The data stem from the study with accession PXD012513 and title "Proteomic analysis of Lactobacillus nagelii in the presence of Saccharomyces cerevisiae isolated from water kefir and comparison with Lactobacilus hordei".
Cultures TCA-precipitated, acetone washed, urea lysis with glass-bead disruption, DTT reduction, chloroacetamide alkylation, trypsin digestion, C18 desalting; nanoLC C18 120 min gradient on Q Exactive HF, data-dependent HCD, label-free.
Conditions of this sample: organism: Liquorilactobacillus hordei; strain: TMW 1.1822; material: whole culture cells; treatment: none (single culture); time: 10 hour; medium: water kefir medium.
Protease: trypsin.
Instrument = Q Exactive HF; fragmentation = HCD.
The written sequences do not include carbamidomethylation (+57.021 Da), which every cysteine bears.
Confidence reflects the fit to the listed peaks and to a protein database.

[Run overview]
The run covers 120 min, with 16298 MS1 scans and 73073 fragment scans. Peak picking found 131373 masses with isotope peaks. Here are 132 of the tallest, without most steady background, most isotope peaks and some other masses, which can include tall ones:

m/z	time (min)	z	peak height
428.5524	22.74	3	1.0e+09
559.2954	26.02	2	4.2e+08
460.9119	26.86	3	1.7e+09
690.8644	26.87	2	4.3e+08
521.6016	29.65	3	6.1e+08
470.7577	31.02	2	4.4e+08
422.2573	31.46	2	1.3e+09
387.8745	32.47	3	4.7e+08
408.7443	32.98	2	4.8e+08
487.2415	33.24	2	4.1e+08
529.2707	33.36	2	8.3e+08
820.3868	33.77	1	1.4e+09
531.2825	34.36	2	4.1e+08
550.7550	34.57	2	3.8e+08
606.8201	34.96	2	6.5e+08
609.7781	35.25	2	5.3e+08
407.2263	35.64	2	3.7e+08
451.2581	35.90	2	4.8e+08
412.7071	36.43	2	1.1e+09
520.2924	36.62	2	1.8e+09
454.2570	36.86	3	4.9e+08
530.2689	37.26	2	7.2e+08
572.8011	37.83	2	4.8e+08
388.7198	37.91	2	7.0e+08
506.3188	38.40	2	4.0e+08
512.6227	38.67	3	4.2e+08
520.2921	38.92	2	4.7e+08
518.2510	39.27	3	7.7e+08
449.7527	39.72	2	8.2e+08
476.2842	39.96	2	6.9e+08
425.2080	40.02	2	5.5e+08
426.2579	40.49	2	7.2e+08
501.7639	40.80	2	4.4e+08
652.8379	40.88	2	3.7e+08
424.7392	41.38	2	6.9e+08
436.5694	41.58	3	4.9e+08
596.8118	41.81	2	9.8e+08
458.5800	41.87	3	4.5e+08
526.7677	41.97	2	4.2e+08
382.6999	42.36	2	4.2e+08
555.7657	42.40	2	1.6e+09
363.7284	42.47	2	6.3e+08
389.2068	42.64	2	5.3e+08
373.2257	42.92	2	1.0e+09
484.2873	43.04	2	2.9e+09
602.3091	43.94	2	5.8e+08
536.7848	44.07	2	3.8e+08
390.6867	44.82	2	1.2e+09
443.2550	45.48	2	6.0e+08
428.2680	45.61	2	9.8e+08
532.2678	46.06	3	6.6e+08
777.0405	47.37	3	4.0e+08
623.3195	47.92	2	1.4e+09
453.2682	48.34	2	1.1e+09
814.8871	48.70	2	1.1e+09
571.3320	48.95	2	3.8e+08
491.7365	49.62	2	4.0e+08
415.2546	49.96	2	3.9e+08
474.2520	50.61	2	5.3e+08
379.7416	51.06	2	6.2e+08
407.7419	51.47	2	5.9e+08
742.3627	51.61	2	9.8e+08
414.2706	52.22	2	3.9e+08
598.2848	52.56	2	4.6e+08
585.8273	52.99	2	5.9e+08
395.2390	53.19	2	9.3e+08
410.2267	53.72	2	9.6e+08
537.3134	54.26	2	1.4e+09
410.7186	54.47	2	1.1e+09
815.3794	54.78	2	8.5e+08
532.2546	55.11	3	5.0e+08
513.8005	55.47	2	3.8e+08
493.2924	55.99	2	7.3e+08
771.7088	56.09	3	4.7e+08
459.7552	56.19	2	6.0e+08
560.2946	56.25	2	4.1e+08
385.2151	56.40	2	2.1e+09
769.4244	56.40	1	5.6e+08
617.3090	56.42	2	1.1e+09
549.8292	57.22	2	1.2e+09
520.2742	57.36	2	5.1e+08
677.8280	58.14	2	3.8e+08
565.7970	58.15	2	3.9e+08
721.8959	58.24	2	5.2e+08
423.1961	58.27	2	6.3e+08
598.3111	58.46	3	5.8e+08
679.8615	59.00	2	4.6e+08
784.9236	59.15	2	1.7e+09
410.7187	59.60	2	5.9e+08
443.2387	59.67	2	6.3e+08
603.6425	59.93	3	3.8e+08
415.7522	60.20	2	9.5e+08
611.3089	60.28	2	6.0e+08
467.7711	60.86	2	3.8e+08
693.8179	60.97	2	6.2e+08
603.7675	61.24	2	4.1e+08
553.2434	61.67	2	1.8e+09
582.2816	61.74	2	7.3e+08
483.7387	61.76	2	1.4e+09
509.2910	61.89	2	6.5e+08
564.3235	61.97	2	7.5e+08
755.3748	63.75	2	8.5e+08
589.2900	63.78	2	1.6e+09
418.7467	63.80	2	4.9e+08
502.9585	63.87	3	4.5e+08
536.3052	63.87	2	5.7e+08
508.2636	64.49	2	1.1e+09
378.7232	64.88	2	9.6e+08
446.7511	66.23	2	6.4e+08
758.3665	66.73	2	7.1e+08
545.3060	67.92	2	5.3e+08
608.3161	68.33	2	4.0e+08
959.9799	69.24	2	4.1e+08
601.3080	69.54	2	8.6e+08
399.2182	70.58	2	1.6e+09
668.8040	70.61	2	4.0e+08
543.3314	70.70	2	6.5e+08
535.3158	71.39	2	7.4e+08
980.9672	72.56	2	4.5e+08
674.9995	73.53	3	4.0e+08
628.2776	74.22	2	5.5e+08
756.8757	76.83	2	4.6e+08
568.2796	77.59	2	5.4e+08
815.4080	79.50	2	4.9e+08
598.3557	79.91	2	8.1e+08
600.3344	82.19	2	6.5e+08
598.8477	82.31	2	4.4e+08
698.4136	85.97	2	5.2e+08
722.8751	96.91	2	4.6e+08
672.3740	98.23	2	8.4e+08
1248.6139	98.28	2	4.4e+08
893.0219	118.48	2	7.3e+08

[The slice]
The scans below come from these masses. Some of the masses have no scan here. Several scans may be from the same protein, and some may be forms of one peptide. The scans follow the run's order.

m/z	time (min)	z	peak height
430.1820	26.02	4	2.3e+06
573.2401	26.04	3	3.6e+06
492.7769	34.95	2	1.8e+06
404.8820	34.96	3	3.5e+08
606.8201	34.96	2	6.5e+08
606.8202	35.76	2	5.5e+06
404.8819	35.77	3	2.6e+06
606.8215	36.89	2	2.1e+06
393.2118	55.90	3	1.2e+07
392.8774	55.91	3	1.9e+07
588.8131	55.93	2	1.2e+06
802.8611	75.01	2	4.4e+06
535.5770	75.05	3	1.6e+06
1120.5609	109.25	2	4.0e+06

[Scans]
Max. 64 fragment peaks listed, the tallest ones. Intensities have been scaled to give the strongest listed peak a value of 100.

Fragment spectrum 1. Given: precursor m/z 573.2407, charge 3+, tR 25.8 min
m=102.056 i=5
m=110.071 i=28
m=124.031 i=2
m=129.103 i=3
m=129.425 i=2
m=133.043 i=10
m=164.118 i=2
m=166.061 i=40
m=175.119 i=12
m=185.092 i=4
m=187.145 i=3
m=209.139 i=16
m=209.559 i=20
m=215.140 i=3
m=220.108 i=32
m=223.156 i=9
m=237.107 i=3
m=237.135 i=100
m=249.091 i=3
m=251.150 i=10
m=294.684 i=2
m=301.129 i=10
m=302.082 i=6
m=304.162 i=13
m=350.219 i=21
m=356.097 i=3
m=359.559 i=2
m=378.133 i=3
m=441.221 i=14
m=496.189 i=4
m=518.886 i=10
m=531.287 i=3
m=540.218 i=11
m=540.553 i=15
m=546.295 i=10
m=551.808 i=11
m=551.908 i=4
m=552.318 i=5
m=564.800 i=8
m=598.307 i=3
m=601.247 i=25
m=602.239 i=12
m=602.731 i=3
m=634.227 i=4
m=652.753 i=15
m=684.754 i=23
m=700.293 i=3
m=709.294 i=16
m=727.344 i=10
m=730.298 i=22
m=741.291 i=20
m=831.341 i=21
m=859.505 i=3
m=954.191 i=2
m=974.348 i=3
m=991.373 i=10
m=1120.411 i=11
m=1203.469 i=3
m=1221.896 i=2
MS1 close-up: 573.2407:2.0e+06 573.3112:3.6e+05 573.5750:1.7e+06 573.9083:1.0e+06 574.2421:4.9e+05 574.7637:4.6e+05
Best hit: VHITM(+15.99)ECTECHER
Match probability: 99%
Alternative assignments: none close
Protein: Large ribosomal subunit protein bL33 (rpmG, A0A3Q8CXT4, Liquorilactobacillus hordei)
Fragment annotation: 102.056: E immonium; 110.071: H immonium; 133.043: C(cam) immonium; 175.119: y(1); 187.145: internal IT-CO; 209.139: a(2); 215.140: internal IT; 223.156: internal HI-CO; 237.135: b(2); 249.091: internal TM(+15.99); 251.150: internal HI; 301.129: y(4)++; 304.162: y(2); 350.219: b(3); 378.133: internal TM(+15.99)E; 441.221: y(3); 496.189: y(7)++; 540.218: y(12)+++; 540.553: y(12)+++ isotope; 551.908: prec-CH4SO+++; 598.307: b(5); 601.247: y(4); 634.227: y(9)++; 652.753: y(10)-CH4SO++; 684.754: y(10)++; 709.294: y(11)-CH4SO++; 727.344: b(6); 730.298: y(5); 741.291: y(11)++; 831.341: y(6); 974.348: y(7)-NH3; 991.373: y(7); 1120.411: y(8)

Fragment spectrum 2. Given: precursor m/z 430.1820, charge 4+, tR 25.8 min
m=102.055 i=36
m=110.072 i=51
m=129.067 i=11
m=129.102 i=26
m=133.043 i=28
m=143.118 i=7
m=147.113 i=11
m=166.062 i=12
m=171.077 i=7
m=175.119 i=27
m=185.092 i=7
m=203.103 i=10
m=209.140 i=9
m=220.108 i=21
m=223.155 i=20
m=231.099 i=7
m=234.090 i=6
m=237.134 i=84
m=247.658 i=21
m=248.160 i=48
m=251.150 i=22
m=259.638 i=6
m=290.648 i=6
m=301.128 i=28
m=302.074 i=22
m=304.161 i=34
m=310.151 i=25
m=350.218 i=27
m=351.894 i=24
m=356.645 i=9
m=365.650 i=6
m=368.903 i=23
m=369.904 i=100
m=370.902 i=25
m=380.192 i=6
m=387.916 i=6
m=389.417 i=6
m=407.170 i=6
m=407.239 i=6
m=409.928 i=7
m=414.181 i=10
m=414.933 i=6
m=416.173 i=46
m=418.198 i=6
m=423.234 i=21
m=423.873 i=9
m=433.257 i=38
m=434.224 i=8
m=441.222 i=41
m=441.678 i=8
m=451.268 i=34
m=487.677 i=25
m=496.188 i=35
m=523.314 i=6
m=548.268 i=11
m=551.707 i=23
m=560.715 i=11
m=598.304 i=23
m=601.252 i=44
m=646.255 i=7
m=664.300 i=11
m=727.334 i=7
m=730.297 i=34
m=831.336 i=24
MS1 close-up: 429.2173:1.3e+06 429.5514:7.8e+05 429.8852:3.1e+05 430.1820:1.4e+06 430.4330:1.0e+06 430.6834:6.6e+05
The same neutral mass as scan 1, in a different charge state and at about the same time. Shared peaks include that scan's y(1), y(2), y(3), y(4), y(4)++, y(5), y(6) and y(7)++.
Best hit: VHITM(+15.99)ECTECHER
Match probability: 99%
Alternative assignments: none close
Protein: Large ribosomal subunit protein bL33 (rpmG, A0A3Q8CXT4, Liquorilactobacillus hordei)
Fragment annotation: 102.055: E immonium; 110.072: H immonium; 133.043: C(cam) immonium; 175.119: y(1); 203.103: internal TE-CO; 209.140: a(2); 223.155: internal HI-CO; 231.099: internal TE; 237.134: b(2); 251.150: internal HI; 290.648: b(5)-H2O++; 301.128: y(4)++; 304.161: y(2); 350.218: b(3); 356.645: y(5)-H2O++; 365.650: y(5)++; 407.170: y(6)-H2O++; 414.181: prec-CH4SO++++; 416.173: y(6)++; 433.257: b(4)-H2O; 441.222: y(3); 451.268: b(4); 487.677: y(7)-NH3++; 496.188: y(7)++; 551.707: y(8)-H2O++; 560.715: y(8)++; 598.304: b(5); 601.252: y(4); 727.334: b(6); 730.297: y(5); 831.336: y(6)

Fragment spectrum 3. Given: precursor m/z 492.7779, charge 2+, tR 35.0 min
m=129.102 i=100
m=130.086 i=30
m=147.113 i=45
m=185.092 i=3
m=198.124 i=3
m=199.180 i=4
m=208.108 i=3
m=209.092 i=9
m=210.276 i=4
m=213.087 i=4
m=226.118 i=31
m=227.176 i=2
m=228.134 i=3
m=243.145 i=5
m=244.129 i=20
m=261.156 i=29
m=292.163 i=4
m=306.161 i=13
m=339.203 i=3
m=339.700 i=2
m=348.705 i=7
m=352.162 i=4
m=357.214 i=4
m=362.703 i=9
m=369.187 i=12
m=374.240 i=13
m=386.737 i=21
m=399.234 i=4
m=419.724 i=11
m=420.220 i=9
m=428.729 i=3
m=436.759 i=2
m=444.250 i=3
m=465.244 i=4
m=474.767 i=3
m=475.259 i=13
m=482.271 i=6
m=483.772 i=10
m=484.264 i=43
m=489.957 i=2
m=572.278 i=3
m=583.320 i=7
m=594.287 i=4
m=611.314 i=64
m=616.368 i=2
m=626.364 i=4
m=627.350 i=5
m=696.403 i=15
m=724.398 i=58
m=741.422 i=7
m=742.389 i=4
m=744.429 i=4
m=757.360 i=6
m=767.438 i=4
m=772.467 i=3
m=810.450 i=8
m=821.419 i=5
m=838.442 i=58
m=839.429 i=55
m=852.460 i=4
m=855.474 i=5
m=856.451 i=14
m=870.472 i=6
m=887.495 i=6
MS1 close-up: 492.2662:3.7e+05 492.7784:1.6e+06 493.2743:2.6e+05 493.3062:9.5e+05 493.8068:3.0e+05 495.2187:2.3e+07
Best hit: PDRLELNK
Match probability: 99%
Alternative assignments: none close
Protein: Large ribosomal subunit protein bL33 (rpmG, A0A3Q8CXT4, Liquorilactobacillus hordei)
Fragment annotation: 129.102: y(1)-H2O; 130.086: y(1)-NH3; 147.113: y(1); 185.092: a(2); 213.087: b(2); 228.134: internal LN; 243.145: y(2)-H2O; 244.129: y(2)-NH3; 261.156: y(2); 306.161: b(5)++; 352.162: b(3)-NH3; 357.214: y(3)-NH3; 362.703: b(6)++; 369.187: b(3); 374.240: y(3); 386.737: y(6)++; 399.234: internal RLE; 419.724: b(7)++; 444.250: y(7)++; 465.244: b(4)-NH3; 482.271: b(4); 483.772: prec-H2O++; 484.264: prec-NH3++; 583.320: a(5); 594.287: b(5)-NH3; 611.314: b(5); 616.368: y(5); 696.403: a(6); 724.398: b(6); 772.467: y(6); 810.450: a(7); 821.419: b(7)-NH3; 838.442: b(7); 870.472: y(7)-NH3; 887.495: y(7)

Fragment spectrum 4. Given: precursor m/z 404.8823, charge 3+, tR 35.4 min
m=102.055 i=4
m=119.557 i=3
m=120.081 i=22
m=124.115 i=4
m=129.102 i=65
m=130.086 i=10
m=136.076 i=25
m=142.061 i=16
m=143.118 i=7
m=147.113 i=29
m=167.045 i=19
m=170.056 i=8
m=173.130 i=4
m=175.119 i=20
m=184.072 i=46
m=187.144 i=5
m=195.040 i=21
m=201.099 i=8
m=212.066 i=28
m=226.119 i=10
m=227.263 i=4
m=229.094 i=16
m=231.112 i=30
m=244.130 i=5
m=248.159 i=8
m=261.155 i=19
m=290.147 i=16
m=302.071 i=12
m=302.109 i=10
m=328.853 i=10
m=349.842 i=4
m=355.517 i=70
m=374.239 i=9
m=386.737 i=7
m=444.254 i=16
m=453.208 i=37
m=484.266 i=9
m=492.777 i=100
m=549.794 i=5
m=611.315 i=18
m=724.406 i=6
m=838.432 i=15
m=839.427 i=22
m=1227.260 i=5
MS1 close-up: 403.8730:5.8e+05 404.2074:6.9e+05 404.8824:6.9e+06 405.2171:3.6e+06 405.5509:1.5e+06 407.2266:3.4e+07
Relative to scan 3, the neutral mass is about 228.08 Da heavier. The two peak together, so the shorter may have broken off the longer in the ion source. Recurring here: that scan's y(1), y(2), y(3), y(6)++ and y(7)++.
Best hit: NNPDRLELNK
Match probability: 99%
Alternative assignments: none close
Protein: Large ribosomal subunit protein bL33 (rpmG, A0A3Q8CXT4, Liquorilactobacillus hordei)
Fragment annotation: 102.055: E immonium; 129.102: y(1)-H2O; 130.086: y(1)-NH3; 147.113: y(1); 201.099: a(2); 212.066: b(2)-NH3; 229.094: b(2); 244.130: y(2)-NH3; 261.155: y(2); 328.853: y(8)+++; 374.239: y(3); 386.737: y(6)++; 444.254: y(7)++; 484.266: y(8)-NH3++; 492.777: y(8)++; 549.794: y(9)++; 611.315: internal PDRLE

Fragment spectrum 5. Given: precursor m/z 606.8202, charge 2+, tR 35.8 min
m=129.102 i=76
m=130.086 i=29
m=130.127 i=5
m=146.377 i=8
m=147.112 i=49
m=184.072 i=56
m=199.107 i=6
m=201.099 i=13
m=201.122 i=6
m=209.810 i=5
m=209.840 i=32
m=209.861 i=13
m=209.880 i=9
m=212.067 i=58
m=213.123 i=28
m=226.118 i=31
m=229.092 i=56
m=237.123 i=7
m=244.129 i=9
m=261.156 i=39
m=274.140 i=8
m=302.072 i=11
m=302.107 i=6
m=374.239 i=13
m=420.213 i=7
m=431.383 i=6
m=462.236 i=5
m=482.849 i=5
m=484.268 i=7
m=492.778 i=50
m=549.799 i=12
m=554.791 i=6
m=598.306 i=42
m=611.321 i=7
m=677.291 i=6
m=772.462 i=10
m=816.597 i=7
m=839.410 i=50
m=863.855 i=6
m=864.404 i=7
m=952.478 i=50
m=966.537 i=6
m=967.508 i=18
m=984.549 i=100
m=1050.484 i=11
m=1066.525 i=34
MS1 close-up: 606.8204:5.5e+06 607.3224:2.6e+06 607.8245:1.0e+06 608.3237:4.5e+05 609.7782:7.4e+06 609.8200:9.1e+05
Same neutral mass as scan 4, at another charge and at about the same time. Shared peaks include that scan's b(2), y(1), y(2), y(3), y(8)++ and y(9)++.
Best hit: NNPDRLELNK
Match probability: 99%
Alternative assignments: none close
Protein: Large ribosomal subunit protein bL33 (rpmG, A0A3Q8CXT4, Liquorilactobacillus hordei)
Fragment annotation: 129.102: y(1)-H2O; 130.086: y(1)-NH3; 147.112: y(1); 201.099: a(2); 212.067: b(2)-NH3; 229.092: b(2); 244.129: y(2)-NH3; 261.156: y(2); 374.239: y(3); 484.268: y(8)-NH3++; 492.778: y(8)++; 549.799: y(9)++; 598.306: prec-NH3++; 772.462: y(6); 839.410: b(7); 952.478: b(8); 966.537: y(8)-H2O; 967.508: y(8)-NH3; 984.549: y(8); 1066.525: b(9)

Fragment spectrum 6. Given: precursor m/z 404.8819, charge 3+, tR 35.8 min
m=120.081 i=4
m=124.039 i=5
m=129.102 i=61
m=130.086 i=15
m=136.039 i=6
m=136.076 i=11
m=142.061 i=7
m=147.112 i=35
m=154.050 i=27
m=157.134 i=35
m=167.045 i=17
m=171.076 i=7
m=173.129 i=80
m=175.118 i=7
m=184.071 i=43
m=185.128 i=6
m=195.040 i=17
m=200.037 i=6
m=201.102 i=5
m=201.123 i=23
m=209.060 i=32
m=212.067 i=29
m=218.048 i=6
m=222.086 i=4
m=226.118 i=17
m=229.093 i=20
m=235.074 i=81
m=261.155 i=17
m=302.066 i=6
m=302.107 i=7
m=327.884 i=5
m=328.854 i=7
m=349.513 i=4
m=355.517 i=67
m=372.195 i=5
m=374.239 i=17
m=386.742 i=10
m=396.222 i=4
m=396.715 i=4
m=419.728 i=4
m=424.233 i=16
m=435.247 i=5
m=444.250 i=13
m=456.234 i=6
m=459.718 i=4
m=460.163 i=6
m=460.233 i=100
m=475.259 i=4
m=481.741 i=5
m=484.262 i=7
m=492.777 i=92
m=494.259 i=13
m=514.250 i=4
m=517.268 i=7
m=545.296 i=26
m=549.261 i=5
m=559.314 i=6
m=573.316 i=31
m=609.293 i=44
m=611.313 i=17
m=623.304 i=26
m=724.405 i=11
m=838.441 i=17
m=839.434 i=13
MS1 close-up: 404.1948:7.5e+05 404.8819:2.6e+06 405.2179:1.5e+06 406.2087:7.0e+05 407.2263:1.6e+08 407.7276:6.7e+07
The same precursor as scan 4 and at about the same time. Recurring here: that scan's b(2), y(1), y(2), y(3), y(7)++, y(8)++ and y(8)+++.
Best hit: NNPDRLELNK
Match probability: 99%
Alternative assignments: none close
Protein: Large ribosomal subunit protein bL33 (rpmG, A0A3Q8CXT4, Liquorilactobacillus hordei)
Fragment annotation: 129.102: y(1)-H2O; 130.086: y(1)-NH3; 147.112: y(1); 212.067: b(2)-NH3; 229.093: b(2); 261.155: y(2); 328.854: y(8)+++; 374.239: y(3); 435.247: y(7)-H2O++; 444.250: y(7)++; 484.262: y(8)-NH3++; 492.777: y(8)++; 611.313: internal PDRLE

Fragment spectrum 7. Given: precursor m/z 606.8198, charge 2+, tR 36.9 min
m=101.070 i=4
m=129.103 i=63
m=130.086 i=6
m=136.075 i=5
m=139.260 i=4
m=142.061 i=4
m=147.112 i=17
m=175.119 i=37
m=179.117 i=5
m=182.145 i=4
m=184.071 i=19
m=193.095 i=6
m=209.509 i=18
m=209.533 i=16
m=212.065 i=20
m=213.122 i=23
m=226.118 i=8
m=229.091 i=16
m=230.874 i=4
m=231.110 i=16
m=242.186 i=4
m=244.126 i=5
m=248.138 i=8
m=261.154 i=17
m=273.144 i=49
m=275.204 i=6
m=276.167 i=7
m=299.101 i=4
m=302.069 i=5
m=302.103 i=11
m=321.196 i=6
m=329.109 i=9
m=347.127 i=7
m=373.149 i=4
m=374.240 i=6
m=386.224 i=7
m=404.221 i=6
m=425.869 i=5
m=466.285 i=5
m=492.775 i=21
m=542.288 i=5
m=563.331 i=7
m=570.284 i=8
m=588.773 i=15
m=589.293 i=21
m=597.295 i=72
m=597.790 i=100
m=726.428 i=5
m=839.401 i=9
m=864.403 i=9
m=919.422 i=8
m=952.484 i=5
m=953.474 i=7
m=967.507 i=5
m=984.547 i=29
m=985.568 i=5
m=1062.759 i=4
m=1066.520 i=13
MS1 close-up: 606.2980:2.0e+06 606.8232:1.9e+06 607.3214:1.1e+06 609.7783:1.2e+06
The same neutral mass as scan 4, in a different charge state. The peaks in common include scan 4's b(2), y(1), y(2), y(3) and y(8)++.
Best hit: NNPDRLELNK
Match probability: 90%
Alternative assignments: none close
Protein: Large ribosomal subunit protein bL33 (rpmG, A0A3Q8CXT4, Liquorilactobacillus hordei)
Fragment annotation: 129.103: y(1)-H2O; 130.086: y(1)-NH3; 147.112: y(1); 212.065: b(2)-NH3; 229.091: b(2); 244.126: y(2)-NH3; 261.154: y(2); 374.240: y(3); 492.775: y(8)++; 839.401: b(7); 952.484: b(8); 967.507: y(8)-NH3; 984.547: y(8); 1066.520: b(9)

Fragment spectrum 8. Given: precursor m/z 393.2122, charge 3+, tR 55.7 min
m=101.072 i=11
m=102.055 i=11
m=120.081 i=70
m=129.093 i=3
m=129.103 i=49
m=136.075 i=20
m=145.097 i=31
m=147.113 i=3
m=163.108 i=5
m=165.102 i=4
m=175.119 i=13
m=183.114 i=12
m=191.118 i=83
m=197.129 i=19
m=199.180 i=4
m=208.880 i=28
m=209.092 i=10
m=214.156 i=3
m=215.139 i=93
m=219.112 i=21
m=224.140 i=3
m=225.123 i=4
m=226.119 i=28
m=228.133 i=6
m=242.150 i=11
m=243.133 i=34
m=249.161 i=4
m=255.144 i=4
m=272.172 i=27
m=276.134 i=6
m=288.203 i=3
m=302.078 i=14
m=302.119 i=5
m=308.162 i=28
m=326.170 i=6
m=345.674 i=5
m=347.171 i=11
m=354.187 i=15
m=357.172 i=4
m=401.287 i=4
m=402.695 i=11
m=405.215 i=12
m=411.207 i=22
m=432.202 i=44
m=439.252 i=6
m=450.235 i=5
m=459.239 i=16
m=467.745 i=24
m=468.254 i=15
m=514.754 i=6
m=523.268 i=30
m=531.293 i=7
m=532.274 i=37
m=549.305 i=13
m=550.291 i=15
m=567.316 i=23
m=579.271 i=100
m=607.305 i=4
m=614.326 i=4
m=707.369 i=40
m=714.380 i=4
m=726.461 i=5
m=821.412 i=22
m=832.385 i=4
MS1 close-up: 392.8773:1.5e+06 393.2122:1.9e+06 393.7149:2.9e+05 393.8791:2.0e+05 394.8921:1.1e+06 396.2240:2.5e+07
Best hit: LELNKFCPR via the M+1 peak
Match probability: 99%
Alternative assignments: none close
Protein: Large ribosomal subunit protein bL33 (rpmG, A0A3Q8CXT4, Liquorilactobacillus hordei)
Fragment annotation: 102.055: E immonium; 120.081: F immonium; 175.119: y(1); 215.139: a(2); 225.123: b(2)-H2O; 228.133: internal LN; 243.133: b(2); 255.144: y(2)-NH3; 272.172: y(2); 345.674: y(5)-NH3++; 354.187: y(5)++; 402.695: y(6)-NH3++; 411.207: y(6)++; 432.202: y(3); 459.239: y(7)-NH3++; 467.745: y(7)++; 523.268: y(8)-H2O++; 532.274: y(8)++; 579.271: y(4); 707.369: y(5); 821.412: y(6)

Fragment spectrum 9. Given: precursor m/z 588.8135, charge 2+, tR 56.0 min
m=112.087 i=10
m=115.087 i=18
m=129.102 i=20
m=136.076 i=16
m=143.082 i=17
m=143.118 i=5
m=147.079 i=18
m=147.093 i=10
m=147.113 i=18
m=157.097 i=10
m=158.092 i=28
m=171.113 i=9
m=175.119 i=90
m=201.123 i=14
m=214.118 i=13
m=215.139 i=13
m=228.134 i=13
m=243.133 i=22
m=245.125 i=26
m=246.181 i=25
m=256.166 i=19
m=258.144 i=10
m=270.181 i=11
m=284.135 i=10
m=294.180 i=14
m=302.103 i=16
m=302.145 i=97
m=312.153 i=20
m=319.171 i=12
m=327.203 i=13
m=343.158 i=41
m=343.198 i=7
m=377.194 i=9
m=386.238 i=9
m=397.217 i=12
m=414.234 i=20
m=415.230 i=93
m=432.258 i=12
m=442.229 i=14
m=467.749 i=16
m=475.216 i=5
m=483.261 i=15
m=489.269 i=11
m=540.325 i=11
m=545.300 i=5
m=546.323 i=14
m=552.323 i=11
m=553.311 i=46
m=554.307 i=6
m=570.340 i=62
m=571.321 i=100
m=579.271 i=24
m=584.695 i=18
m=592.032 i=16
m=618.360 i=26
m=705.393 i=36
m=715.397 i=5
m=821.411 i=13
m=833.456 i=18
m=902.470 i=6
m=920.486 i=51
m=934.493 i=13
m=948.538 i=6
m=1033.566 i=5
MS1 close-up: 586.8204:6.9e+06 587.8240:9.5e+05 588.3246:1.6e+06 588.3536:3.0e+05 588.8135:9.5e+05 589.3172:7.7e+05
Best hit: LELNKFCPR
Match probability: 99%
Alternative assignments: none close
Protein: Large ribosomal subunit protein bL33 (rpmG, A0A3Q8CXT4, Liquorilactobacillus hordei)
Fragment annotation: 112.087: R-NH3 immonium; 158.092: y(1)-NH3; 175.119: y(1); 215.139: a(2); 243.133: b(2); 467.749: y(7)++; 579.271: y(4); 821.411: y(6); 934.493: y(7)
Likely interfering peptide: AALSQSPQVFK, charge 2, m/z 588.32; its peaks: 143.082: b(2); 147.113: y(1); 256.166: b(3); 294.180: y(2); 343.198: b(4); 618.360: y(5); 705.393: y(6); 833.456: y(7); 920.486: y(8); 1033.566: y(9)

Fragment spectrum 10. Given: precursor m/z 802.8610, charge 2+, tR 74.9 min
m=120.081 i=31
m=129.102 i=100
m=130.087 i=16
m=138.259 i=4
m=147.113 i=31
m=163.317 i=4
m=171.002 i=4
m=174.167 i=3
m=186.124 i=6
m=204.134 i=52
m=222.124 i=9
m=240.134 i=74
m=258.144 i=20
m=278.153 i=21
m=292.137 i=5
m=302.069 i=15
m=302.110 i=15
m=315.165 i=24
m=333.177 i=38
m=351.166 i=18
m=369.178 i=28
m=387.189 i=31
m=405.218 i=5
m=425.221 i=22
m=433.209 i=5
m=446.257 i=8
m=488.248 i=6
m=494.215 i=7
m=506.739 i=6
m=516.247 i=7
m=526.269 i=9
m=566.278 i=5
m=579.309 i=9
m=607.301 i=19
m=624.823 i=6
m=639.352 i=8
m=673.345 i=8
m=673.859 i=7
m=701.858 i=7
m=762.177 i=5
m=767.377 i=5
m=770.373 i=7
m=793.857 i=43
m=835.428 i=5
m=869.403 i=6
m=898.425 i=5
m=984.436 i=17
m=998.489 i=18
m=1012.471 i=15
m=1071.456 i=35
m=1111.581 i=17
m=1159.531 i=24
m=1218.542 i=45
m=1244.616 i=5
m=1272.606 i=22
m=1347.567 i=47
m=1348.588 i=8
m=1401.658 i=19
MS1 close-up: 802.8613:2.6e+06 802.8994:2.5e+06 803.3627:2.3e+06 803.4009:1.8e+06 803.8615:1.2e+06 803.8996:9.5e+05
Best hit: EKEFSDDDLTFMK
Match probability: 99%
Alternative assignments: none close
Protein: Proline iminopeptidase (BSQ49_01000, A0A3Q8CXV6, Liquorilactobacillus hordei)
Fragment annotation: 120.081: F immonium; 129.102: y(1)-H2O; 130.087: y(1)-NH3; 147.113: y(1); 240.134: b(2)-H2O; 258.144: b(2); 278.153: y(2); 369.178: b(3)-H2O; 387.189: b(3); 425.221: y(3); 516.247: b(4)-H2O; 526.269: y(4); 639.352: y(5); 793.857: prec-H2O++; 869.403: y(7); 984.436: y(8); 1071.456: y(9); 1218.542: y(10); 1347.567: y(11)
Likely interfering peptide: AMGPHLYQNFIEGK, charge 2, m/z 802.90; its peaks: 204.134: y(2); 333.177: y(3); 446.257: y(4); 494.215: b(5); 607.301: b(6); 835.428: y(7); 898.425: b(8); 998.489: y(8); 1012.471: b(9); 1111.581: y(9); 1159.531: b(10); 1401.658: b(12)

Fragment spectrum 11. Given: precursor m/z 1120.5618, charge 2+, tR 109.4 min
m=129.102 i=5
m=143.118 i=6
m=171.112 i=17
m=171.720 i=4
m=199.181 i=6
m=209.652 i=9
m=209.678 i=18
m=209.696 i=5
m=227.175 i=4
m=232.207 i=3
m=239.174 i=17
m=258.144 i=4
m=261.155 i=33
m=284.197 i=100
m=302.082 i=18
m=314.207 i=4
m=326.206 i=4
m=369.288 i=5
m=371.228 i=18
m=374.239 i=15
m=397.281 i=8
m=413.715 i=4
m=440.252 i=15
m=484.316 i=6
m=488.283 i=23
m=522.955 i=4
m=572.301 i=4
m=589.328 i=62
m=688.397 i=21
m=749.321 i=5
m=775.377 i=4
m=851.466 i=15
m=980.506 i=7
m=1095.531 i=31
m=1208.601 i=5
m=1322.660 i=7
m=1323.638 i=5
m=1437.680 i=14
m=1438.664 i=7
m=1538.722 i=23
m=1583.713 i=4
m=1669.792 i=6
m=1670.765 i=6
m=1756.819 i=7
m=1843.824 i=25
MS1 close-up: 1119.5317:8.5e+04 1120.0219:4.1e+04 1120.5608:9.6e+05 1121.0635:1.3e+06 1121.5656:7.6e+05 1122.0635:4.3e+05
Best hit: GIIISSMTDNIDEYVTNINK
Match probability: 99%
Alternative assignments: none close
Protein: Proline iminopeptidase (BSQ49_01000, A0A3Q8CXV6, Liquorilactobacillus hordei)
Fragment annotation: 129.102: y(1)-H2O; 143.118: a(2); 171.112: b(2); 199.181: internal II-CO; 227.175: internal II; 261.155: y(2); 284.197: b(3); 314.207: internal IIS; 369.288: a(4); 374.239: y(3); 397.281: b(4); 484.316: b(5); 488.283: y(4); 572.301: y(5)-NH3; 589.328: y(5); 688.397: y(6); 851.466: y(7); 980.506: y(8); 1095.531: y(9); 1208.601: y(10); 1322.660: y(11); 1437.680: y(12); 1538.722: y(13); 1669.792: y(14); 1756.819: y(15); 1843.824: y(16)

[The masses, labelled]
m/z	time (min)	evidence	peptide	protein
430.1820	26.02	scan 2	VHITM(+15.99)ECTECHER	rpmG
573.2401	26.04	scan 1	VHITM(+15.99)ECTECHER	rpmG
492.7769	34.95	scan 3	PDRLELNK	rpmG
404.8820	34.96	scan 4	NNPDRLELNK	rpmG
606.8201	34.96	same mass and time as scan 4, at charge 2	NNPDRLELNK	rpmG
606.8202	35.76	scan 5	NNPDRLELNK	rpmG
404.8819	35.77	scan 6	NNPDRLELNK	rpmG
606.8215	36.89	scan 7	NNPDRLELNK	rpmG
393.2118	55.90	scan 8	LELNKFCPR via the M+1 peak	rpmG
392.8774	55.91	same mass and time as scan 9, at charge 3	LELNKFCPR	rpmG
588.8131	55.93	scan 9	LELNKFCPR	rpmG
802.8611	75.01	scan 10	EKEFSDDDLTFMK	Proline iminopeptidase (A0A3Q8CXV6)
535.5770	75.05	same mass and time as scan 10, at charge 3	EKEFSDDDLTFMK	Proline iminopeptidase (A0A3Q8CXV6)
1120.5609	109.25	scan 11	GIIISSMTDNIDEYVTNINK	Proline iminopeptidase (A0A3Q8CXV6)

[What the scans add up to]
- Scans 1, 2, 3, 4, 5, 6, 7, 8 and 9: 4 peptides of Large ribosomal subunit protein bL33 (rpmG, A0A3Q8CXT4, Liquorilactobacillus hordei). These scans cover residues 3-15 and 25-38 of its 49 residues.
- Scans 10 and 11: 2 peptides of Proline iminopeptidase (BSQ49_01000, A0A3Q8CXV6, Liquorilactobacillus hordei). These scans cover residues 128-147 and 150-162 of its 304 residues.